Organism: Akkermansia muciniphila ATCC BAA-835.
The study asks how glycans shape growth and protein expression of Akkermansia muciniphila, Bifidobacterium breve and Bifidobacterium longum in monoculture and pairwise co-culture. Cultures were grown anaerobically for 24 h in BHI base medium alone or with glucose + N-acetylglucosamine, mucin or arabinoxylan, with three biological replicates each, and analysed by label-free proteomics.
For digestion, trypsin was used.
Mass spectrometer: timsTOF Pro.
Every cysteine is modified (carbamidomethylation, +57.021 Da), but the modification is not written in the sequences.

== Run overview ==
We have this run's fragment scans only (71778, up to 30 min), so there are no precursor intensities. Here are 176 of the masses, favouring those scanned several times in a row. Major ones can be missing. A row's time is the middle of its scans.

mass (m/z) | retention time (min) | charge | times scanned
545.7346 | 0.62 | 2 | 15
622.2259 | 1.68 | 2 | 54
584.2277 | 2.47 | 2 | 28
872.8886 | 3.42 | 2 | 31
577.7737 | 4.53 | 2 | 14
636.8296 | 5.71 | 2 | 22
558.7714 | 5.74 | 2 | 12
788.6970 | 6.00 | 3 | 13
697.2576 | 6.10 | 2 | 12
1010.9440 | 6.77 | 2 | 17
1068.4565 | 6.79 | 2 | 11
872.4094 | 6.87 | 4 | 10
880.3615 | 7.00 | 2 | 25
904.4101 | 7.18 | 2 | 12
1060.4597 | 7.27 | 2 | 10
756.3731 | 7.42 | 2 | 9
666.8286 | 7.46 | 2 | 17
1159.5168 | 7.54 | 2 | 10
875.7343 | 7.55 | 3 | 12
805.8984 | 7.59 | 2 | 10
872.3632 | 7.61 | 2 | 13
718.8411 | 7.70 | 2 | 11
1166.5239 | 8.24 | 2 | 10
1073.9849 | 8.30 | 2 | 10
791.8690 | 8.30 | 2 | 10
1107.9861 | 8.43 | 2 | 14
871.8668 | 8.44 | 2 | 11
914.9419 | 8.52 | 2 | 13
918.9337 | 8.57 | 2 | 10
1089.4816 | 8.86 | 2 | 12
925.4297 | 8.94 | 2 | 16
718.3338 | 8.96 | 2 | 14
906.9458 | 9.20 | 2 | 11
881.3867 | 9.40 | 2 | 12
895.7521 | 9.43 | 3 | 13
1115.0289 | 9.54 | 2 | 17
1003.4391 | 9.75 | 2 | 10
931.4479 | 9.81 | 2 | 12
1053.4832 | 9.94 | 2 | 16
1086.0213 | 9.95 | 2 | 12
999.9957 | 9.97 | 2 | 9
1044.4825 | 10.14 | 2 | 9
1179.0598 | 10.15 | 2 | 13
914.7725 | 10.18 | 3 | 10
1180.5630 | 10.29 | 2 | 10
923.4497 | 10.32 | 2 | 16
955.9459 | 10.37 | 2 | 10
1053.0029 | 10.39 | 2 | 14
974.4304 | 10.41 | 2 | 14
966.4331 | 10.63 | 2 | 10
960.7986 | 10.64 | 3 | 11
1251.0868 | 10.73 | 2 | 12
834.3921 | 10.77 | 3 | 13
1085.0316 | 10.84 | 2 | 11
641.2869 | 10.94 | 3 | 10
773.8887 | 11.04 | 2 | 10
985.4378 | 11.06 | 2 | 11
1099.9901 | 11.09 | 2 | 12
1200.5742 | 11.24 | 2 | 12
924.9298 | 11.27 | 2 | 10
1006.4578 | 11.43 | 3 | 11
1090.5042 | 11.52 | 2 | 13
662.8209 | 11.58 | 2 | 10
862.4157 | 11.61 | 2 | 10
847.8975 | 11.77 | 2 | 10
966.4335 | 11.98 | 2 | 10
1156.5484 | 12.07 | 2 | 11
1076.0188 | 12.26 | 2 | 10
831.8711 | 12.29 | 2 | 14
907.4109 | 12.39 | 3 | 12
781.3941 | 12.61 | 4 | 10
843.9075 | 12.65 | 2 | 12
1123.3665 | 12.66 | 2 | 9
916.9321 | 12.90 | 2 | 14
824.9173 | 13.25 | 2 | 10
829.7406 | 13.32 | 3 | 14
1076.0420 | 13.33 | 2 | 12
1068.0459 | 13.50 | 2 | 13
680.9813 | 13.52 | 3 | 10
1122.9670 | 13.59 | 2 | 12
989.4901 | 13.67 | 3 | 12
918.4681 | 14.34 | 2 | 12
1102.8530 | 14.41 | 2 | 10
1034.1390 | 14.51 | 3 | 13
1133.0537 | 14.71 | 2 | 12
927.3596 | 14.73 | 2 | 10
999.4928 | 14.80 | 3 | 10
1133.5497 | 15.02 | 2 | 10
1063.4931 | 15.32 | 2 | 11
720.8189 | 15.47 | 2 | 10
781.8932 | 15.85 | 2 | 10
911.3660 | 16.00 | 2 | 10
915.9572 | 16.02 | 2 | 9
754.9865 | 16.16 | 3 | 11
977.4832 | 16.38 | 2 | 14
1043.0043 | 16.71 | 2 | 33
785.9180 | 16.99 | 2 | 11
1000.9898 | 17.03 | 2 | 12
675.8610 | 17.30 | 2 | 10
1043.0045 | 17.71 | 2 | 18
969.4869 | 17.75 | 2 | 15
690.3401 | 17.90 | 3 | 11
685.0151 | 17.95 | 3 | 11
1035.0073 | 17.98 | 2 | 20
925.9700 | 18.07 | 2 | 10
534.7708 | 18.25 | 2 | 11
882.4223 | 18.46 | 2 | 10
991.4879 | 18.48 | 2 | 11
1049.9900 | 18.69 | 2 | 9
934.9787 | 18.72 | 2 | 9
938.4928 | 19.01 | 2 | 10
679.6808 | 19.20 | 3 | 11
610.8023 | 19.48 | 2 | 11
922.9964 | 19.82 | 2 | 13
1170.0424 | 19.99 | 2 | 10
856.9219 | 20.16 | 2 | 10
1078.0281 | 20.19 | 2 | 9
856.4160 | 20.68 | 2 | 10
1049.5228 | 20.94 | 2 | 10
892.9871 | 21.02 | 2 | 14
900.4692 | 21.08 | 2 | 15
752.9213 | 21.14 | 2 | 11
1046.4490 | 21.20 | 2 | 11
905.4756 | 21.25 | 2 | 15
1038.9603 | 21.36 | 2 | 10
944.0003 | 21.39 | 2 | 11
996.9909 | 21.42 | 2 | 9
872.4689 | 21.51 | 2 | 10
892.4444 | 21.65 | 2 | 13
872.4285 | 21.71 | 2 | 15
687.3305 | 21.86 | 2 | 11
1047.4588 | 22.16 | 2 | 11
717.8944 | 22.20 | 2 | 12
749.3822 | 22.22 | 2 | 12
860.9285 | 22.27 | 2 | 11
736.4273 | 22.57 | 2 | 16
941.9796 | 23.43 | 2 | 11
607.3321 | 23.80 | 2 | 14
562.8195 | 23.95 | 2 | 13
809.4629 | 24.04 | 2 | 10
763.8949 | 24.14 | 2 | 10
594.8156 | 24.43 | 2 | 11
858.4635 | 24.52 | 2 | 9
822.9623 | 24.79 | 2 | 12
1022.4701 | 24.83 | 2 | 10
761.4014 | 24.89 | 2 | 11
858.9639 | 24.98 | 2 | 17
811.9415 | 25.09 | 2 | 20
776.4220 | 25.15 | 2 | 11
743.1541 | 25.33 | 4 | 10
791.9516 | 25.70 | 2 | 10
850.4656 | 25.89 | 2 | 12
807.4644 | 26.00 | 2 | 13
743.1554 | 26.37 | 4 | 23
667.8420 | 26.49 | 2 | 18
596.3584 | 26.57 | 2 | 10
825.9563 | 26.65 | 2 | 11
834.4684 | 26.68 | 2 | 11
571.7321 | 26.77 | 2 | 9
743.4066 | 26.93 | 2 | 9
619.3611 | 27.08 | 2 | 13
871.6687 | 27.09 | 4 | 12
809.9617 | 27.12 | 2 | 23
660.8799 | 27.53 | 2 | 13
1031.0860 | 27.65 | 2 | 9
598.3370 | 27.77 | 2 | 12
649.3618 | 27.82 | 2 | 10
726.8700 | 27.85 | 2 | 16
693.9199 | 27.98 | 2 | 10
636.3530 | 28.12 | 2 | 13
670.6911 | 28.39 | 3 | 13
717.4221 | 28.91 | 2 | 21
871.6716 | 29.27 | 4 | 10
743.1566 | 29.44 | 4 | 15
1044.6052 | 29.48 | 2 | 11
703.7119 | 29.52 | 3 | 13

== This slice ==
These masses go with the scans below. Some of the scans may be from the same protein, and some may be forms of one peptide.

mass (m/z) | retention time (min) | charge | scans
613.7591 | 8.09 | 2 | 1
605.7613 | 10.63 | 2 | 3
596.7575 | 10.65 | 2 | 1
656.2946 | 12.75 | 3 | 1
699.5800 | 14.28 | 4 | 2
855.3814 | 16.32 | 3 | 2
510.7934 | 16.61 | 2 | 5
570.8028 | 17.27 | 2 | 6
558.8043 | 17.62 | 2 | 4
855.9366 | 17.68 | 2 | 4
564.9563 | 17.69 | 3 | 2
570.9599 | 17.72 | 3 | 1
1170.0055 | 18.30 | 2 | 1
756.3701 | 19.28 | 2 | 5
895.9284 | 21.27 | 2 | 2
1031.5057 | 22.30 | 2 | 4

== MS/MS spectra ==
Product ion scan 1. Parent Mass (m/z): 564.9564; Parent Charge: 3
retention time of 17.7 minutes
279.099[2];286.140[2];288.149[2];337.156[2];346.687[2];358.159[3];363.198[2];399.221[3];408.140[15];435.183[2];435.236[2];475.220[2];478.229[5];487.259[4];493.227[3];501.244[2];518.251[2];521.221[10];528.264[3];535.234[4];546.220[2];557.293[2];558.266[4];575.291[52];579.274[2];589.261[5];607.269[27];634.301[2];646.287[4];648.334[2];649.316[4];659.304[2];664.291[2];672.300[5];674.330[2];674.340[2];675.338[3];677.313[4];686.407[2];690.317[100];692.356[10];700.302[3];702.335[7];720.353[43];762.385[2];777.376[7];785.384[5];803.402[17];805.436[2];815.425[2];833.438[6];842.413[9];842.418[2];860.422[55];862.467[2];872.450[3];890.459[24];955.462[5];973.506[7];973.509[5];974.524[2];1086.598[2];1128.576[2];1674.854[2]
Call: AKYDEILGLDGT(-18.01)PYR, probability 90%
Source protein: Nitroreductase (Amuc_2137, B2UPR8)
Marked peaks: y3 = 435.236 | y5 = 575.291 | y5++ = 288.149 | y6 = 690.317 | y7 = 803.402 | y8 = 860.422 | y9 = 973.509 | y9++ = 487.259 | y10 = 1086.598 | b3 = 363.198 | b4 = 478.229 | b5 = 607.269 | b6 = 720.353 | b7 = 833.438 | b8 = 890.459 | y4-NH3 = 501.244 | y5-NH3 = 558.266 | y7-H2O = 785.384 | y8-H2O = 842.418 | b5-H2O = 589.261 | b7-H2O = 815.425 | b8-H2O = 872.450 | a5 = 579.274 | a6 = 692.356 | a8 = 862.467 | int(YD) = 279.099 | int(GLD) = 286.140 | int(DEI) = 358.159 | int(LGLD) = 399.221 | int(YDE) = 408.140 | int(YDEI) = 521.221

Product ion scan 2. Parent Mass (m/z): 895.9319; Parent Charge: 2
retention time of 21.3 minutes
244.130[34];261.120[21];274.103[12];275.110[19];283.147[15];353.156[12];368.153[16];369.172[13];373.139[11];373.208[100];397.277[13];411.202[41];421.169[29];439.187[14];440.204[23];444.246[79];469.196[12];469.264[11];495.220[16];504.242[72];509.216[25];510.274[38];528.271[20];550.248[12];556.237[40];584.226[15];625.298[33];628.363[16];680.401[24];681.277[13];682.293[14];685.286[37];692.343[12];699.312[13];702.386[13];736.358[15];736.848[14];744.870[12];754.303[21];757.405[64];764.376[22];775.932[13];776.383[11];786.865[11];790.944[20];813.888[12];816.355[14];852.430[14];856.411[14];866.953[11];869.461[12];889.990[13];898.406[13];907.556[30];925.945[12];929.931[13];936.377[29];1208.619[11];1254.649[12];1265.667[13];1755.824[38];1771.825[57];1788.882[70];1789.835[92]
Call: SADFYTSYVEALAPEK, probability 90%
Source protein: Nitroreductase (Amuc_2137, B2UPR8)
Marked peaks: y3 = 373.208 | y4 = 444.246 | y6 = 628.363 | y7 = 757.405 | y9++ = 510.274 | b3 = 274.103 | b4 = 421.169 | b5 = 584.226 | b6 = 685.286 | b7-H2O = 754.303 | a5 = 556.237

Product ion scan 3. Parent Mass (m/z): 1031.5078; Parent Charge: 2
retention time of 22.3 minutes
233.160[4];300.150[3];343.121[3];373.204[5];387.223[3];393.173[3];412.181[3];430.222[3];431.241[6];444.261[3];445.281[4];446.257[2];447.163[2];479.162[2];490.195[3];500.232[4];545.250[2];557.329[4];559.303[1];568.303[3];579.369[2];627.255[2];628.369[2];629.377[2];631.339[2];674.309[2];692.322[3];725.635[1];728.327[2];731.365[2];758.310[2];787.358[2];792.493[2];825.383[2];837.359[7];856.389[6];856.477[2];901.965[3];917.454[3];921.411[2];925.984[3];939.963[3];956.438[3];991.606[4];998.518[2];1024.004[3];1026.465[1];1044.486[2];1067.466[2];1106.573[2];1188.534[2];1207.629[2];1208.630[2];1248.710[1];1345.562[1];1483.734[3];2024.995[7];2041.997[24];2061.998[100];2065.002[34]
Compared with scan 2, the neutral mass is about 271.15 Da heavier. Shared peaks include that scan's y3 and y6. Shifted by that mass: scan 2's b3 to 545.250 (b6 here), b4 to 692.322 (b7 here), b6 to 956.438 (b9 here).
Call: LASSADFYTSYVEALAPEK, probability 90%
Source protein: Nitroreductase (Amuc_2137, B2UPR8)
Marked peaks: y3 = 373.204 | y5 = 557.329 | y6 = 628.369 | y8 = 856.477 | y10 = 1106.573 | y11 = 1207.629 | b5 = 430.222 | b6 = 545.250 | b7 = 692.322 | b9 = 956.438 | b7-H2O = 674.309 | b11-H2O = 1188.534 | precursor = 2061.998 | y11 iso1 = 1208.630

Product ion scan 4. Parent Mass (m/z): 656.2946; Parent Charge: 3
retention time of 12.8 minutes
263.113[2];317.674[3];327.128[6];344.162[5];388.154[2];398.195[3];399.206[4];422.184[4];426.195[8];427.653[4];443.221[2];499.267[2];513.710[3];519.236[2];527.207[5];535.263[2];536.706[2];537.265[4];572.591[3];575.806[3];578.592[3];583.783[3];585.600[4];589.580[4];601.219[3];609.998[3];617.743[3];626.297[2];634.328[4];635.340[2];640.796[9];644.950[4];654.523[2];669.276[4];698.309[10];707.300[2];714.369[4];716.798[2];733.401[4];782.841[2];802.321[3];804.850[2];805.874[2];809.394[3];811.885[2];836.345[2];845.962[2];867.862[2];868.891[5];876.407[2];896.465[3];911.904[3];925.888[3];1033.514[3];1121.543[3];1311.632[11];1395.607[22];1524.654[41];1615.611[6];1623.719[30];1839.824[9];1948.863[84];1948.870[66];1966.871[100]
Call: QSQVEDCSHYVVLCSR, probability 99%
Source protein: Nitroreductase (Amuc_2137, B2UPR8)
Marked peaks: y3 = 422.184 | y4 = 535.263 | y5 = 634.328 | y5++ = 317.674 | y6 = 733.401 | y7 = 896.465 | y8 = 1033.514 | y10++ = 640.796 | y11 = 1395.607 | y11++ = 698.309 | y12 = 1524.654 | y13 = 1623.719 | y14++ = 876.407 | b3 = 344.162 | b4 = 443.221 | b10++ = 617.743 | b12++ = 716.798 | b3-NH3 = 327.128 | b4-NH3 = 426.195 | b6-H2O = 669.276 | b9-H2O++ = 527.207 | precursor = 1966.871 | int(HYVV) = 499.267

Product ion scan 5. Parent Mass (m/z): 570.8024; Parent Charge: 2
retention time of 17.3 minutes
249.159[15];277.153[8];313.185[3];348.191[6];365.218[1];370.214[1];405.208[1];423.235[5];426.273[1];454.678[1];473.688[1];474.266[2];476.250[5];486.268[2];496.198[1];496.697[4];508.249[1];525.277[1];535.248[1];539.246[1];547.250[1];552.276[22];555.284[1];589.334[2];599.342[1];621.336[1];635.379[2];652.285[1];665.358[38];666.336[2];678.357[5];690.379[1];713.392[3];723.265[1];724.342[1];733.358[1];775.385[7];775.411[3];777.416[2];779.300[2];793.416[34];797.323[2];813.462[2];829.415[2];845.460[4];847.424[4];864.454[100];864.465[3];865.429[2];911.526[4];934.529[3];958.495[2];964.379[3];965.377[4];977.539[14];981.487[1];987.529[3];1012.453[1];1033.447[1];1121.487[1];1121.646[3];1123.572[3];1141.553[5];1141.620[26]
Call: YLAQIEFTR, probability 99%
Source protein: Nitroreductase (Amuc_2137, B2UPR8)
Marked peaks: y3 = 423.235 | y4 = 552.276 | y5 = 665.358 | y6 = 793.416 | y7 = 864.454 | y8 = 977.539 | b2 = 277.153 | b3 = 348.191 | b4 = 476.250 | b5 = 589.334 | y4-NH3 = 535.248 | y6-H2O = 775.411 | b7-H2O = 847.424 | a2 = 249.159 | int(LAQ) = 313.185 | int(LAQI) = 426.273

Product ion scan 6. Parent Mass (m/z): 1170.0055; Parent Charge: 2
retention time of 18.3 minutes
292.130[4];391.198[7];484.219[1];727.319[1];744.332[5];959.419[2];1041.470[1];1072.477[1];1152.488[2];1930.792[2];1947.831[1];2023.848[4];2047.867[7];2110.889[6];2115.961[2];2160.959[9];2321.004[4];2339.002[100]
Call: EVSWNQSQVEDCSHYVVLC, probability 90%
Source protein: Nitroreductase (Amuc_2137, B2UPR8)
Marked peaks: y2 = 292.130 | y3 = 391.198 | y9 = 1152.488 | y16 = 2023.848 | y17 = 2110.889 | b6 = 744.332 | b8 = 959.419 | b17 = 2047.867 | b18 = 2160.959 | b4-H2O = 484.219 | b9-NH3 = 1041.470 | b16-H2O = 1930.792 | b18-NH3++ = 1072.477 | precursor = 2339.002

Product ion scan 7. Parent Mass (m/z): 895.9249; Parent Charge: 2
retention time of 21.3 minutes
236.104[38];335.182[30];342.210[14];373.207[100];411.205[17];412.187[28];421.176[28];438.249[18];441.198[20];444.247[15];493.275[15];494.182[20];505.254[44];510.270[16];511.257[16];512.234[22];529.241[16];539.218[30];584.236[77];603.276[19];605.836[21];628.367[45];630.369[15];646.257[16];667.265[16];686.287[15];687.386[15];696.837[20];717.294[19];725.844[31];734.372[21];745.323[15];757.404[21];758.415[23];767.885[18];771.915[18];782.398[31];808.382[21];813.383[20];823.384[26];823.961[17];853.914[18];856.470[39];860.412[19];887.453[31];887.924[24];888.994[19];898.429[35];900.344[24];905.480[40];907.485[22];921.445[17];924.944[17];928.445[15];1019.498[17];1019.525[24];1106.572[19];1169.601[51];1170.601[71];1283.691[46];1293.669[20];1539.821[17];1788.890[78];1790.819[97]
The same precursor as scan 2 and at about the same time. Recurring here: scan 2's b4, b5, y3, y4, y6, y7 and y9++.
Call: SADFYTSYVEALAPEK, probability 99%
Source protein: Nitroreductase (Amuc_2137, B2UPR8)
Marked peaks: y3 = 373.207 | y4 = 444.247 | y6 = 628.367 | y7 = 757.404 | y8 = 856.470 | y9 = 1019.525 | y9++ = 510.270 | y10 = 1106.572 | b4 = 421.176 | b5 = 584.236 | y14-NH3++ = 808.382 | b6-H2O = 667.265 | int(FYT) = 412.187

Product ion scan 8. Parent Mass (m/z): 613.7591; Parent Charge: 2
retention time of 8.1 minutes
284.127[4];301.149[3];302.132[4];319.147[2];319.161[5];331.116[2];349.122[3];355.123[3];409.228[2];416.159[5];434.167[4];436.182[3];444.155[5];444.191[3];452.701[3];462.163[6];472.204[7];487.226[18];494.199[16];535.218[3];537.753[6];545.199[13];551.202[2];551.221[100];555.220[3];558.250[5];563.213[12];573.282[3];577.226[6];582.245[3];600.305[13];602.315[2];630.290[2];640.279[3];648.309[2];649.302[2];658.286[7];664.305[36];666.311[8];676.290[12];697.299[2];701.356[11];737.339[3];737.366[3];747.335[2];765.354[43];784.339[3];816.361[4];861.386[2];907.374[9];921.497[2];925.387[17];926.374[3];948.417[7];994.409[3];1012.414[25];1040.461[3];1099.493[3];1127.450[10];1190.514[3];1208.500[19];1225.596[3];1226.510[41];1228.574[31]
Call: VDSCTIGGM(+15.99)DR, probability 99%
Source protein: Nitroreductase (Amuc_2137, B2UPR8)
Marked peaks: y4 = 494.199 | y5 = 551.221 | y6 = 664.305 | y7 = 765.354 | y8 = 925.387 | y9 = 1012.414 | y10 = 1127.450 | b3 = 302.132 | b4 = 462.163 | b5 = 563.213 | b6 = 676.290 | y5-CH4SO = 487.226 | y6-CH4SO = 600.305 | y7-CH4SO = 701.356 | y7-H2O = 747.335 | y8-CH4SO = 861.386 | y8-H2O = 907.374 | y9-CH4SO = 948.417 | y9-H2O = 994.409 | y10-H2O++ = 555.220 | b3-H2O = 284.127 | b4-H2O = 444.155 | b5-H2O = 545.199 | b6-H2O = 658.286 | a4 = 434.167 | a5 = 535.218 | precursor = 1226.510

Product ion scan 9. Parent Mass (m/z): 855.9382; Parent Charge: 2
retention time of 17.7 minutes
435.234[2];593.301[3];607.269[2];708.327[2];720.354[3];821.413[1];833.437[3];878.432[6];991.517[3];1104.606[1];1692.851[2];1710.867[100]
Compared with scan 1, the neutral mass is about 18.01 Da heavier. The peaks in common include that scan's b5, b6, b7 and y3. Shifted by that mass: that scan's y5 to 593.301, y6 to 708.327, y7 to 821.413, y8 to 878.432, y9 to 991.517.
Call: AKYDEILGLDGTPYR, probability 99%
Source protein: Nitroreductase (Amuc_2137, B2UPR8)
Marked peaks: y3 = 435.234 | y5 = 593.301 | y6 = 708.327 | y7 = 821.413 | y8 = 878.432 | y9 = 991.517 | y10 = 1104.606 | b5 = 607.269 | b6 = 720.354 | b7 = 833.437 | precursor = 1710.867

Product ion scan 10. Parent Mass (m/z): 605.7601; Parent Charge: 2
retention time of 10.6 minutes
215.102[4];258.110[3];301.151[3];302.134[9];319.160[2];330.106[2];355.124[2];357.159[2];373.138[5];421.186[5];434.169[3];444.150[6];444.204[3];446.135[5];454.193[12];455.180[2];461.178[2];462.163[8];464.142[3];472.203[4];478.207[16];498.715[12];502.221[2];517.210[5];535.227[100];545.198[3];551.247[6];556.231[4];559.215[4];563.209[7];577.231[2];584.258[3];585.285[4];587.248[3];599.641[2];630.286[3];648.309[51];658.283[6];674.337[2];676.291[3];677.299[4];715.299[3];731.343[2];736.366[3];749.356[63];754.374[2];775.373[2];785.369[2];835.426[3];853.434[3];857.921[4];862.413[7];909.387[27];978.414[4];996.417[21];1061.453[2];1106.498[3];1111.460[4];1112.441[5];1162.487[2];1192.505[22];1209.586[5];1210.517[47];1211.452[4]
Compared with scan 8, this peptide measures about 16.00 Da lighter. Shared peaks include scan 8's b3, b4, b5 and b6. Shifted by that mass: that scan's y4 to 478.207, y5 to 535.227, y6 to 648.309, y7 to 749.356, y8 to 909.387.
Call: VDSCTIGGMDR, probability 99%
Source protein: Nitroreductase (Amuc_2137, B2UPR8)
Marked peaks: y3 = 421.186 | y4 = 478.207 | y5 = 535.227 | y6 = 648.309 | y7 = 749.356 | y8 = 909.387 | y9 = 996.417 | y9++ = 498.715 | y10 = 1111.460 | y10++ = 556.231 | b2 = 215.102 | b3 = 302.134 | b4 = 462.163 | b5 = 563.209 | b6 = 676.291 | y4-NH3 = 461.178 | y5-H2O = 517.210 | y7-H2O = 731.343 | y9-H2O = 978.414 | b4-H2O = 444.150 | b5-H2O = 545.198 | b6-H2O = 658.283 | b7-H2O = 715.299 | a4 = 434.169 | precursor = 1210.517 | int(DSCT) = 464.142

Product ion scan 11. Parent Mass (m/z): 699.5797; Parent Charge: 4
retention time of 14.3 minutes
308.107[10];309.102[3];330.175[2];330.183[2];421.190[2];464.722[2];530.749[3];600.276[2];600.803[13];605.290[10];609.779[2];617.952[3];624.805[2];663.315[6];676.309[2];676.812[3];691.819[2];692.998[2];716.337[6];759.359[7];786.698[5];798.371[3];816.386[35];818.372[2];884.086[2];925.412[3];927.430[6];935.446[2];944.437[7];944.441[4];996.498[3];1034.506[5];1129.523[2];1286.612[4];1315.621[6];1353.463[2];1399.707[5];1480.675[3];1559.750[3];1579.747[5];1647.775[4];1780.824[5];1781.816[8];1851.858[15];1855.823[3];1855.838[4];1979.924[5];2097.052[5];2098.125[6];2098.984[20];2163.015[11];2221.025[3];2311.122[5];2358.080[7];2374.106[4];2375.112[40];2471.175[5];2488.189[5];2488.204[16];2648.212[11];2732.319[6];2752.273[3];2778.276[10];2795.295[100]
Call: none found

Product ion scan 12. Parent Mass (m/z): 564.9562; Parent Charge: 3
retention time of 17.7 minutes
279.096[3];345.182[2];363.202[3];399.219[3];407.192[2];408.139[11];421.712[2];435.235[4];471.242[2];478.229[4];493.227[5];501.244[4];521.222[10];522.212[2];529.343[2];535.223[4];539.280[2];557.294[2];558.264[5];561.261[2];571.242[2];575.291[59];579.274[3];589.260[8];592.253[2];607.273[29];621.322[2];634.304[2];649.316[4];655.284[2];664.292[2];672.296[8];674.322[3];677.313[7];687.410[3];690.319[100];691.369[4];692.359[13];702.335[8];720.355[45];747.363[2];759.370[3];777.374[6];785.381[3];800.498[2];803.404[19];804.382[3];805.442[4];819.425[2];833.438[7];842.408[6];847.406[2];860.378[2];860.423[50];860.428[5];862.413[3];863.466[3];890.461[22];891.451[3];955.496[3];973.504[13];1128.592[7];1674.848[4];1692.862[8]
The same precursor as scan 1 and at about the same time. Recurring here: scan 1's b7, b8, y3, y5, y6, y7, y8 and y9.
Call: AKYDEILGLDGT(-18.01)PYR, probability 90%
Source protein: Nitroreductase (Amuc_2137, B2UPR8)
Marked peaks: y3 = 435.235 | y5 = 575.291 | y6 = 690.319 | y7 = 803.404 | y8 = 860.428 | y9 = 973.504 | y13++ = 747.363 | b3 = 363.202 | b4 = 478.229 | b5 = 607.273 | b6 = 720.355 | b7 = 833.438 | b8 = 890.461 | y4-NH3 = 501.244 | y5-NH3 = 558.264 | y8-H2O = 842.408 | y8-H2O++ = 421.712 | y9-H2O = 955.496 | b5-H2O = 589.260 | a5 = 579.274 | a6 = 692.359 | a7 = 805.442 | precursor = 1692.862 | int(YD) = 279.096 | int(KYD) = 407.192 | int(YDE) = 408.139 | int(DEIL) = 471.242 | int(YDEI) = 521.222

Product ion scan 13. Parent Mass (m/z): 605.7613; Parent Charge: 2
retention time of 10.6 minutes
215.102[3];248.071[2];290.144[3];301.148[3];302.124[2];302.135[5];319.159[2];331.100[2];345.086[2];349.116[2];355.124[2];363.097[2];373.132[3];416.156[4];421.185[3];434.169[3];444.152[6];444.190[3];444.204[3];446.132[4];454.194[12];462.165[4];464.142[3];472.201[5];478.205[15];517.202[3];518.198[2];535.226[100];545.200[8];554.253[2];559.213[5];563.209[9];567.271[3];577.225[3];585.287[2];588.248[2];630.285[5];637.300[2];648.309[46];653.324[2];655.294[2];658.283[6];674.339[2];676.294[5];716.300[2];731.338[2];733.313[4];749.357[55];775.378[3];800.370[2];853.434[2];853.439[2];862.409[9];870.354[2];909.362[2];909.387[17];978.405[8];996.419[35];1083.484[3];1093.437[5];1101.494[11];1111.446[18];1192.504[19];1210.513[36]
The same precursor as scan 10 and at about the same time. The peaks in common include that scan's y3, y4, y5, y6, y7, y8, y9 and y10.
Call: VDSCTIGGMDR, probability 99%
Source protein: Nitroreductase (Amuc_2137, B2UPR8)
Marked peaks: y2 = 290.144 | y3 = 421.185 | y4 = 478.205 | y5 = 535.226 | y6 = 648.309 | y7 = 749.357 | y8 = 909.387 | y9 = 996.419 | y10 = 1111.446 | b2 = 215.102 | b3 = 302.135 | b4 = 462.165 | b5 = 563.209 | b6 = 676.294 | b7 = 733.313 | y5-NH3 = 518.198 | y9-H2O = 978.405 | y10-H2O = 1093.437 | b4-H2O = 444.152 | b5-H2O = 545.200 | b6-H2O = 658.283 | a4 = 434.169 | precursor = 1210.513 | int(DSC-H2O) = 345.086 | int(SCT) = 349.116 | int(DSC) = 363.097 | int(DSCT) = 464.142

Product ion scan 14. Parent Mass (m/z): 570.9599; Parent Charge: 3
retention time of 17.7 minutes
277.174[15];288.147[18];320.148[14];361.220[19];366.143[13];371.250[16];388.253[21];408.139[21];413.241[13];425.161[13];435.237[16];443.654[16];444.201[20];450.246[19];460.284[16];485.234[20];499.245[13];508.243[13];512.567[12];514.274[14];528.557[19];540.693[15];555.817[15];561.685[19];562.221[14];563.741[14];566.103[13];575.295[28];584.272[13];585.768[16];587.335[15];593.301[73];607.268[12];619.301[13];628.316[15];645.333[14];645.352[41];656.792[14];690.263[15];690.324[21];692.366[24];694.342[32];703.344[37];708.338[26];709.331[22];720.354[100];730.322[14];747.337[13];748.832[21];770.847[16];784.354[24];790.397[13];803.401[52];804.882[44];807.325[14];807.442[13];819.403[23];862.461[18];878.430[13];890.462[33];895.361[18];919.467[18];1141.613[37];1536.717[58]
The same neutral mass as scan 9, in a different charge state and at about the same time. The peaks in common include that scan's b5, b6, y3, y5, y6 and y8.
Call: AKYDEILGLDGTPYR, probability 99%
Source protein: Nitroreductase (Amuc_2137, B2UPR8)
Marked peaks: y3 = 435.237 | y5 = 593.301 | y6 = 708.338 | y8 = 878.430 | b5 = 607.268 | b6 = 720.354 | b8 = 890.462 | y5-H2O = 575.295 | y5-H2O++ = 288.147 | y6-H2O = 690.324 | y7-H2O = 803.401 | a8 = 862.461 | int(YDE) = 408.139 | int(EILG) = 413.241

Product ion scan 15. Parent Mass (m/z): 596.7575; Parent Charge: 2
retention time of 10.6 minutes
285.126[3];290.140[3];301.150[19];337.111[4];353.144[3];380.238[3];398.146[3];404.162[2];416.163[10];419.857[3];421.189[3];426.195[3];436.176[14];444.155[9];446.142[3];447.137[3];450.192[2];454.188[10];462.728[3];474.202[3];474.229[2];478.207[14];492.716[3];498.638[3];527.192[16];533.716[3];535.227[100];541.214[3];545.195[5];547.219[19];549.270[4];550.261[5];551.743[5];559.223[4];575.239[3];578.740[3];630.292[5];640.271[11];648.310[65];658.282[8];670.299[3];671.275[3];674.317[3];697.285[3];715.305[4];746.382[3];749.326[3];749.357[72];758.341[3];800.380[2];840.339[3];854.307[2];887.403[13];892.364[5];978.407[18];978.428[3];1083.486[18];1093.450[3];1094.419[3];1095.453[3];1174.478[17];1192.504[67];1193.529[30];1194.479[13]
Relative to scan 10, the neutral mass is about 18.01 Da lighter. The peaks in common include scan 10's y3, y4, y5, y6 and y7. Moved by the same mass: that scan's b4 to 444.155, b5 to 545.195, b6 to 658.282, y9 to 978.407, y10 to 1093.450.
Call: VDS(-18.01)CTIGGMDR, probability 85%
Source protein: Nitroreductase (Amuc_2137, B2UPR8)
Marked peaks: y2 = 290.140 | y3 = 421.189 | y4 = 478.207 | y5 = 535.227 | y6 = 648.310 | y7 = 749.357 | y9 = 978.407 | y10 = 1093.450 | y10++ = 547.219 | b4 = 444.155 | b5 = 545.195 | b6 = 658.282 | b7 = 715.305 | y3-NH3 = 404.162 | y6-H2O = 630.292 | y8-NH3 = 892.364 | b5-H2O = 527.192 | b6-H2O = 640.271 | b7-H2O = 697.285 | precursor = 1192.504

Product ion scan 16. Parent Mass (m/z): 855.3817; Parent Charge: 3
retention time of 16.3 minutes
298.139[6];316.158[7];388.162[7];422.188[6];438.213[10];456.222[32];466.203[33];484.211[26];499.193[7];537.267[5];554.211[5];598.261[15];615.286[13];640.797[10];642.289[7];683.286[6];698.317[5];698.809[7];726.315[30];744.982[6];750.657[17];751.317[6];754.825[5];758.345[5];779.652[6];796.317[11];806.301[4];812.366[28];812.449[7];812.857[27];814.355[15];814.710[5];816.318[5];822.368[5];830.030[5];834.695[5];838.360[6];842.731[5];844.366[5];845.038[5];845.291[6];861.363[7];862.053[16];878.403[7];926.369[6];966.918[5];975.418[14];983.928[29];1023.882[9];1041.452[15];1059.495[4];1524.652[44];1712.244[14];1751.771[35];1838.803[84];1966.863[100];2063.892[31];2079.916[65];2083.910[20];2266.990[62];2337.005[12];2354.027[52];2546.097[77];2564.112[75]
Compared with scan 4, this peptide measures about 597.26 Da heavier. The peaks in common include scan 4's y3, y10++, y11++ and y12.
Call: (-18.01)-EVSWNQSQVEDCSHYVVLCSR, probability 70%
Source protein: Nitroreductase (Amuc_2137, B2UPR8), if the peptide is right
Marked peaks: y3 = 422.188 | y10++ = 640.797 | y11++ = 698.317 | y12 = 1524.652 | y13++ = 812.366 | y14 = 1751.771 | y15 = 1838.803 | y16 = 1966.863 | y16++ = 983.928 | y18 = 2266.990 | y19 = 2354.027 | b3 = 298.139 | b4 = 484.211 | b5 = 598.261 | b6 = 726.315 | y16-NH3++ = 975.418 | y17-NH3 = 2063.892 | y19-NH3 = 2337.005 | b4-H2O = 466.203 | b7-NH3 = 796.317 | a4 = 456.222 | precursor = 2564.112 | int(SWN) = 388.162

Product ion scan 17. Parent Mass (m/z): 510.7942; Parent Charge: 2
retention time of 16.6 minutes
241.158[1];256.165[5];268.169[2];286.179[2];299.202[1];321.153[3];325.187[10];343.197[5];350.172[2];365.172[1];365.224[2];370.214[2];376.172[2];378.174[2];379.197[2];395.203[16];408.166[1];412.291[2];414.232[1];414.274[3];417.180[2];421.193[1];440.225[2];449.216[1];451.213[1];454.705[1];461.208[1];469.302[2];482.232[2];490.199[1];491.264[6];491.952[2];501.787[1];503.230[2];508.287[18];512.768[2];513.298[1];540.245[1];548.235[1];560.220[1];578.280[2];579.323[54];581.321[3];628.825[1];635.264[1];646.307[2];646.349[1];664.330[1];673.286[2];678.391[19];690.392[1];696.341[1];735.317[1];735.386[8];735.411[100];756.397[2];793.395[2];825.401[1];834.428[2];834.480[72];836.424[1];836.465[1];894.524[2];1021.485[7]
Call: SVVGVALGYR, probability 99%
Source protein: Nitroreductase (Amuc_2137, B2UPR8)
Marked peaks: y3 = 395.203 | y4 = 508.287 | y5 = 579.323 | y6 = 678.391 | y7 = 735.411 | y8 = 834.480 | b3 = 286.179 | b4 = 343.197 | b6 = 513.298 | y2-NH3 = 321.153 | y3-NH3 = 378.174 | y4-NH3 = 491.264 | b4-H2O = 325.187 | precursor-H2O++ = 501.787 | int(VVG) = 256.165

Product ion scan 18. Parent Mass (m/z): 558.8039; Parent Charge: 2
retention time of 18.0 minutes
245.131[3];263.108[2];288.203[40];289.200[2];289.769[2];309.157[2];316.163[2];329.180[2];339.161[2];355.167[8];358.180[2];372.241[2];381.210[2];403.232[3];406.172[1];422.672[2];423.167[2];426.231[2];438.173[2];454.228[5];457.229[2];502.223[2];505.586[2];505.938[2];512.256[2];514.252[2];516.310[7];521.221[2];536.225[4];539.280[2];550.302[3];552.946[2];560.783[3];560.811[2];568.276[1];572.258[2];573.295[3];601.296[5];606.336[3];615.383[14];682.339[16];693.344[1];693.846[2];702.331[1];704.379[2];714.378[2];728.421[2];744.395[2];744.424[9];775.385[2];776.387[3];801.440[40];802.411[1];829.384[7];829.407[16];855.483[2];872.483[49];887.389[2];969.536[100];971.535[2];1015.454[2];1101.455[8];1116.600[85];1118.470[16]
Call: FPAGEVIDIR, probability 99%
Source protein: Nitroreductase (Amuc_2137, B2UPR8)
Marked peaks: y2 = 288.203 | y3 = 403.232 | y4 = 516.310 | y5 = 615.383 | y6 = 744.424 | y7 = 801.440 | y8 = 872.483 | y9 = 969.536 | b2 = 245.131 | b3 = 316.163 | b5 = 502.223 | b6 = 601.296 | b7 = 714.378 | b8 = 829.407 | precursor-NH3++ = 550.302 | precursor = 1116.600 | int(PAGEV) = 454.228 | int(EVID) = 457.229

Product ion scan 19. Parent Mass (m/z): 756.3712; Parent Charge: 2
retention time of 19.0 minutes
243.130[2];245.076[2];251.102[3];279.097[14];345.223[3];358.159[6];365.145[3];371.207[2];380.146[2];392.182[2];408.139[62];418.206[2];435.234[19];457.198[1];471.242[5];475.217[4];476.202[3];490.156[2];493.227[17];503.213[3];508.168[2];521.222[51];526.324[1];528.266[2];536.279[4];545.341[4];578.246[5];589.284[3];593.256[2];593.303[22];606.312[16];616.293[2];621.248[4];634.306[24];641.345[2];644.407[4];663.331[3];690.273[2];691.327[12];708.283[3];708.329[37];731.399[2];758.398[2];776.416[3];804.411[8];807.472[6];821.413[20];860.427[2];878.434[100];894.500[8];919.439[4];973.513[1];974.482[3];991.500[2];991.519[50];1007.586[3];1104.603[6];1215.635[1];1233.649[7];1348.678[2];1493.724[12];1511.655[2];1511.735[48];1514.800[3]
Compared with scan 14, this peptide measures about 199.13 Da lighter. Recurring here: scan 14's y3, y5, y6 and y8. Shifted by that mass: scan 14's b5 to 408.139 (b3 here), b6 to 521.222 (b4 here), b8 to 691.327 (b6 here).
Call: YDEILGLDGTPYR, probability 99%
Source protein: Nitroreductase (Amuc_2137, B2UPR8)
Marked peaks: y3 = 435.234 | y4 = 536.279 | y5 = 593.303 | y6 = 708.329 | y7 = 821.413 | y8 = 878.434 | y9 = 991.519 | y10 = 1104.603 | y11 = 1233.649 | y12 = 1348.678 | b2 = 279.097 | b3 = 408.139 | b4 = 521.222 | b5 = 634.306 | b6 = 691.327 | b7 = 804.411 | b8 = 919.439 | y3-NH3 = 418.206 | y8-H2O = 860.427 | y9-H2O = 973.513 | y11-H2O = 1215.635 | b4-H2O = 503.213 | b5-H2O = 616.293 | a2 = 251.102 | a3 = 380.146 | a4 = 493.227 | a5 = 606.312 | a6 = 663.331 | a7 = 776.416 | precursor = 1511.735 | int(DE) = 245.076 | int(DEI) = 358.159 | int(DEIL) = 471.242

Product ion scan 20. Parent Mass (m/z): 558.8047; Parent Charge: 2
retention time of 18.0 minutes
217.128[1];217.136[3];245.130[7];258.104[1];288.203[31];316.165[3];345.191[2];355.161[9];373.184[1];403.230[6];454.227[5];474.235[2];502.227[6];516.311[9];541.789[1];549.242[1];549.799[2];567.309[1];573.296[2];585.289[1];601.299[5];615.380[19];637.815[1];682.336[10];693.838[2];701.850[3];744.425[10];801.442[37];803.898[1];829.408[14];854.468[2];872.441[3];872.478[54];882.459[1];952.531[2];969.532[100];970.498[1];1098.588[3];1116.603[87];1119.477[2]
Same precursor as scan 18 and at about the same time. Shared peaks include that scan's y2, y3, y4, y5, y6, y7, y8 and y9.
Call: FPAGEVIDIR, probability 99%
Source protein: Nitroreductase (Amuc_2137, B2UPR8)
Marked peaks: y2 = 288.203 | y3 = 403.230 | y4 = 516.311 | y5 = 615.380 | y6 = 744.425 | y7 = 801.442 | y8 = 872.478 | y9 = 969.532 | b2 = 245.130 | b3 = 316.165 | b4 = 373.184 | b5 = 502.227 | b6 = 601.299 | b8 = 829.408 | y8-H2O = 854.468 | a2 = 217.136 | a4 = 345.191 | a5 = 474.235 | precursor-H2O++ = 549.799 | precursor = 1116.603 | int(PAGE) = 355.161 | int(PAGEV) = 454.227 | int(PAGEVI) = 567.309

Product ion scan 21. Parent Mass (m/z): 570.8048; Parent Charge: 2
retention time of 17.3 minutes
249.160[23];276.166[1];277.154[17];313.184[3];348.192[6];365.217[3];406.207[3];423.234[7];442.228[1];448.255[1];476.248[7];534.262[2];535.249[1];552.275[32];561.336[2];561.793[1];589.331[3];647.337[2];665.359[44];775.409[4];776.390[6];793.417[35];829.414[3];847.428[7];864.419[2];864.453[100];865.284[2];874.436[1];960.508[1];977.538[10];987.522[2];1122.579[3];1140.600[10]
Same precursor as scan 5 and at about the same time. Shared peaks include scan 5's b4, b5, y3, y4, y5, y6, y7 and y8.
Call: YLAQIEFTR, probability 99%
Source protein: Nitroreductase (Amuc_2137, B2UPR8)
Marked peaks: y2 = 276.166 | y3 = 423.234 | y4 = 552.275 | y5 = 665.359 | y6 = 793.417 | y7 = 864.453 | y8 = 977.538 | b2 = 277.154 | b3 = 348.192 | b4 = 476.248 | b5 = 589.331 | y3-NH3 = 406.207 | y4-H2O = 534.262 | y4-NH3 = 535.249 | y6-H2O = 775.409 | y6-NH3 = 776.390 | y8-NH3 = 960.508 | b7-H2O = 847.428 | a2 = 249.160 | a4 = 448.255 | a5 = 561.336 | precursor-H2O++ = 561.793 | precursor = 1140.600 | int(LAQ) = 313.184 | int(AQIE) = 442.228

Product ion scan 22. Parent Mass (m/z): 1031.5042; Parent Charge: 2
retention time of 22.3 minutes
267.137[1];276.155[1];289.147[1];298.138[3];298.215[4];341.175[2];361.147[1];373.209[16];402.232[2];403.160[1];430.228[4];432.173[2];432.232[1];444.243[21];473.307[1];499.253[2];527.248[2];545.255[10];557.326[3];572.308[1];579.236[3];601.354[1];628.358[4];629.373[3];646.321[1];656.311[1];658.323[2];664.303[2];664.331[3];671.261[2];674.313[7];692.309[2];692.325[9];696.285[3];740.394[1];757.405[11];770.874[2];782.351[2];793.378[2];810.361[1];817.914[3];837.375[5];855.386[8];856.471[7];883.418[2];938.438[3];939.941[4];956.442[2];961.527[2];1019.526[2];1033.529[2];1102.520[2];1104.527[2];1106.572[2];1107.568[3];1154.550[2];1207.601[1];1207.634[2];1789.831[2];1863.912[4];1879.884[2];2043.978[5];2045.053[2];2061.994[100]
Same precursor as scan 3 and at about the same time. Recurring here: that scan's b7, b9, y3, y5, y6, y8, y10 and y11.
Call: LASSADFYTSYVEALAPEK, probability 99%
Source protein: Nitroreductase (Amuc_2137, B2UPR8)
Marked peaks: y2 = 276.155 | y3 = 373.209 | y4 = 444.243 | y5 = 557.326 | y6 = 628.358 | y7 = 757.405 | y8 = 856.471 | y9 = 1019.526 | y10 = 1106.572 | y11 = 1207.634 | b5 = 430.228 | b6 = 545.255 | b7 = 692.325 | b8 = 855.386 | b9 = 956.442 | b6-H2O = 527.248 | b7-H2O = 674.313 | b8-H2O = 837.375 | b9-H2O = 938.438 | a5 = 402.232 | a7 = 664.331 | precursor = 2061.994 | int(APE) = 298.138 | y10 iso1 = 1107.568

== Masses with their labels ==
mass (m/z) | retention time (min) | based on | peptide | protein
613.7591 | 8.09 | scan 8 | VDSCTIGGM(+15.99)DR | Nitroreductase (B2UPR8)
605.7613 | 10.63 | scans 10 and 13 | VDSCTIGGMDR | Nitroreductase (B2UPR8)
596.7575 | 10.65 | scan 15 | VDS(-18.01)CTIGGMDR | Nitroreductase (B2UPR8)
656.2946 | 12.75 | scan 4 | QSQVEDCSHYVVLCSR | Nitroreductase (B2UPR8)
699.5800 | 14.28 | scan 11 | unknown | -
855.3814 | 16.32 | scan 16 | (-18.01)-EVSWNQSQVEDCSHYVVLCSR (uncertain) | Nitroreductase (B2UPR8), if the peptide is right
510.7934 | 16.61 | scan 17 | SVVGVALGYR | Nitroreductase (B2UPR8)
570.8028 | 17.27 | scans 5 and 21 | YLAQIEFTR | Nitroreductase (B2UPR8)
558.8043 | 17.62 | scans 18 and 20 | FPAGEVIDIR | Nitroreductase (B2UPR8)
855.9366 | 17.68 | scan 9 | AKYDEILGLDGTPYR | Nitroreductase (B2UPR8)
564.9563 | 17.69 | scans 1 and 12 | AKYDEILGLDGT(-18.01)PYR | Nitroreductase (B2UPR8)
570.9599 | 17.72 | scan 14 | AKYDEILGLDGTPYR | Nitroreductase (B2UPR8)
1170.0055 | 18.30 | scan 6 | EVSWNQSQVEDCSHYVVLC | Nitroreductase (B2UPR8)
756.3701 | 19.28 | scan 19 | YDEILGLDGTPYR | Nitroreductase (B2UPR8)
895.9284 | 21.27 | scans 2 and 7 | SADFYTSYVEALAPEK | Nitroreductase (B2UPR8)
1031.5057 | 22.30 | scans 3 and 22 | LASSADFYTSYVEALAPEK | Nitroreductase (B2UPR8)

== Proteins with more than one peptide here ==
- Scans 1, 2, 3, 4, 5, 6, 7, 8, 9, 10, 12, 13, 14, 15, 17, 18, 19, 20, 21 and 22: 10 peptides of Nitroreductase (Amuc_2137, B2UPR8). These scans cover residues 67-87, 98-106, 113-131, 156-191 and 205-214 of its 215 residues. Scan 16 may belong here too.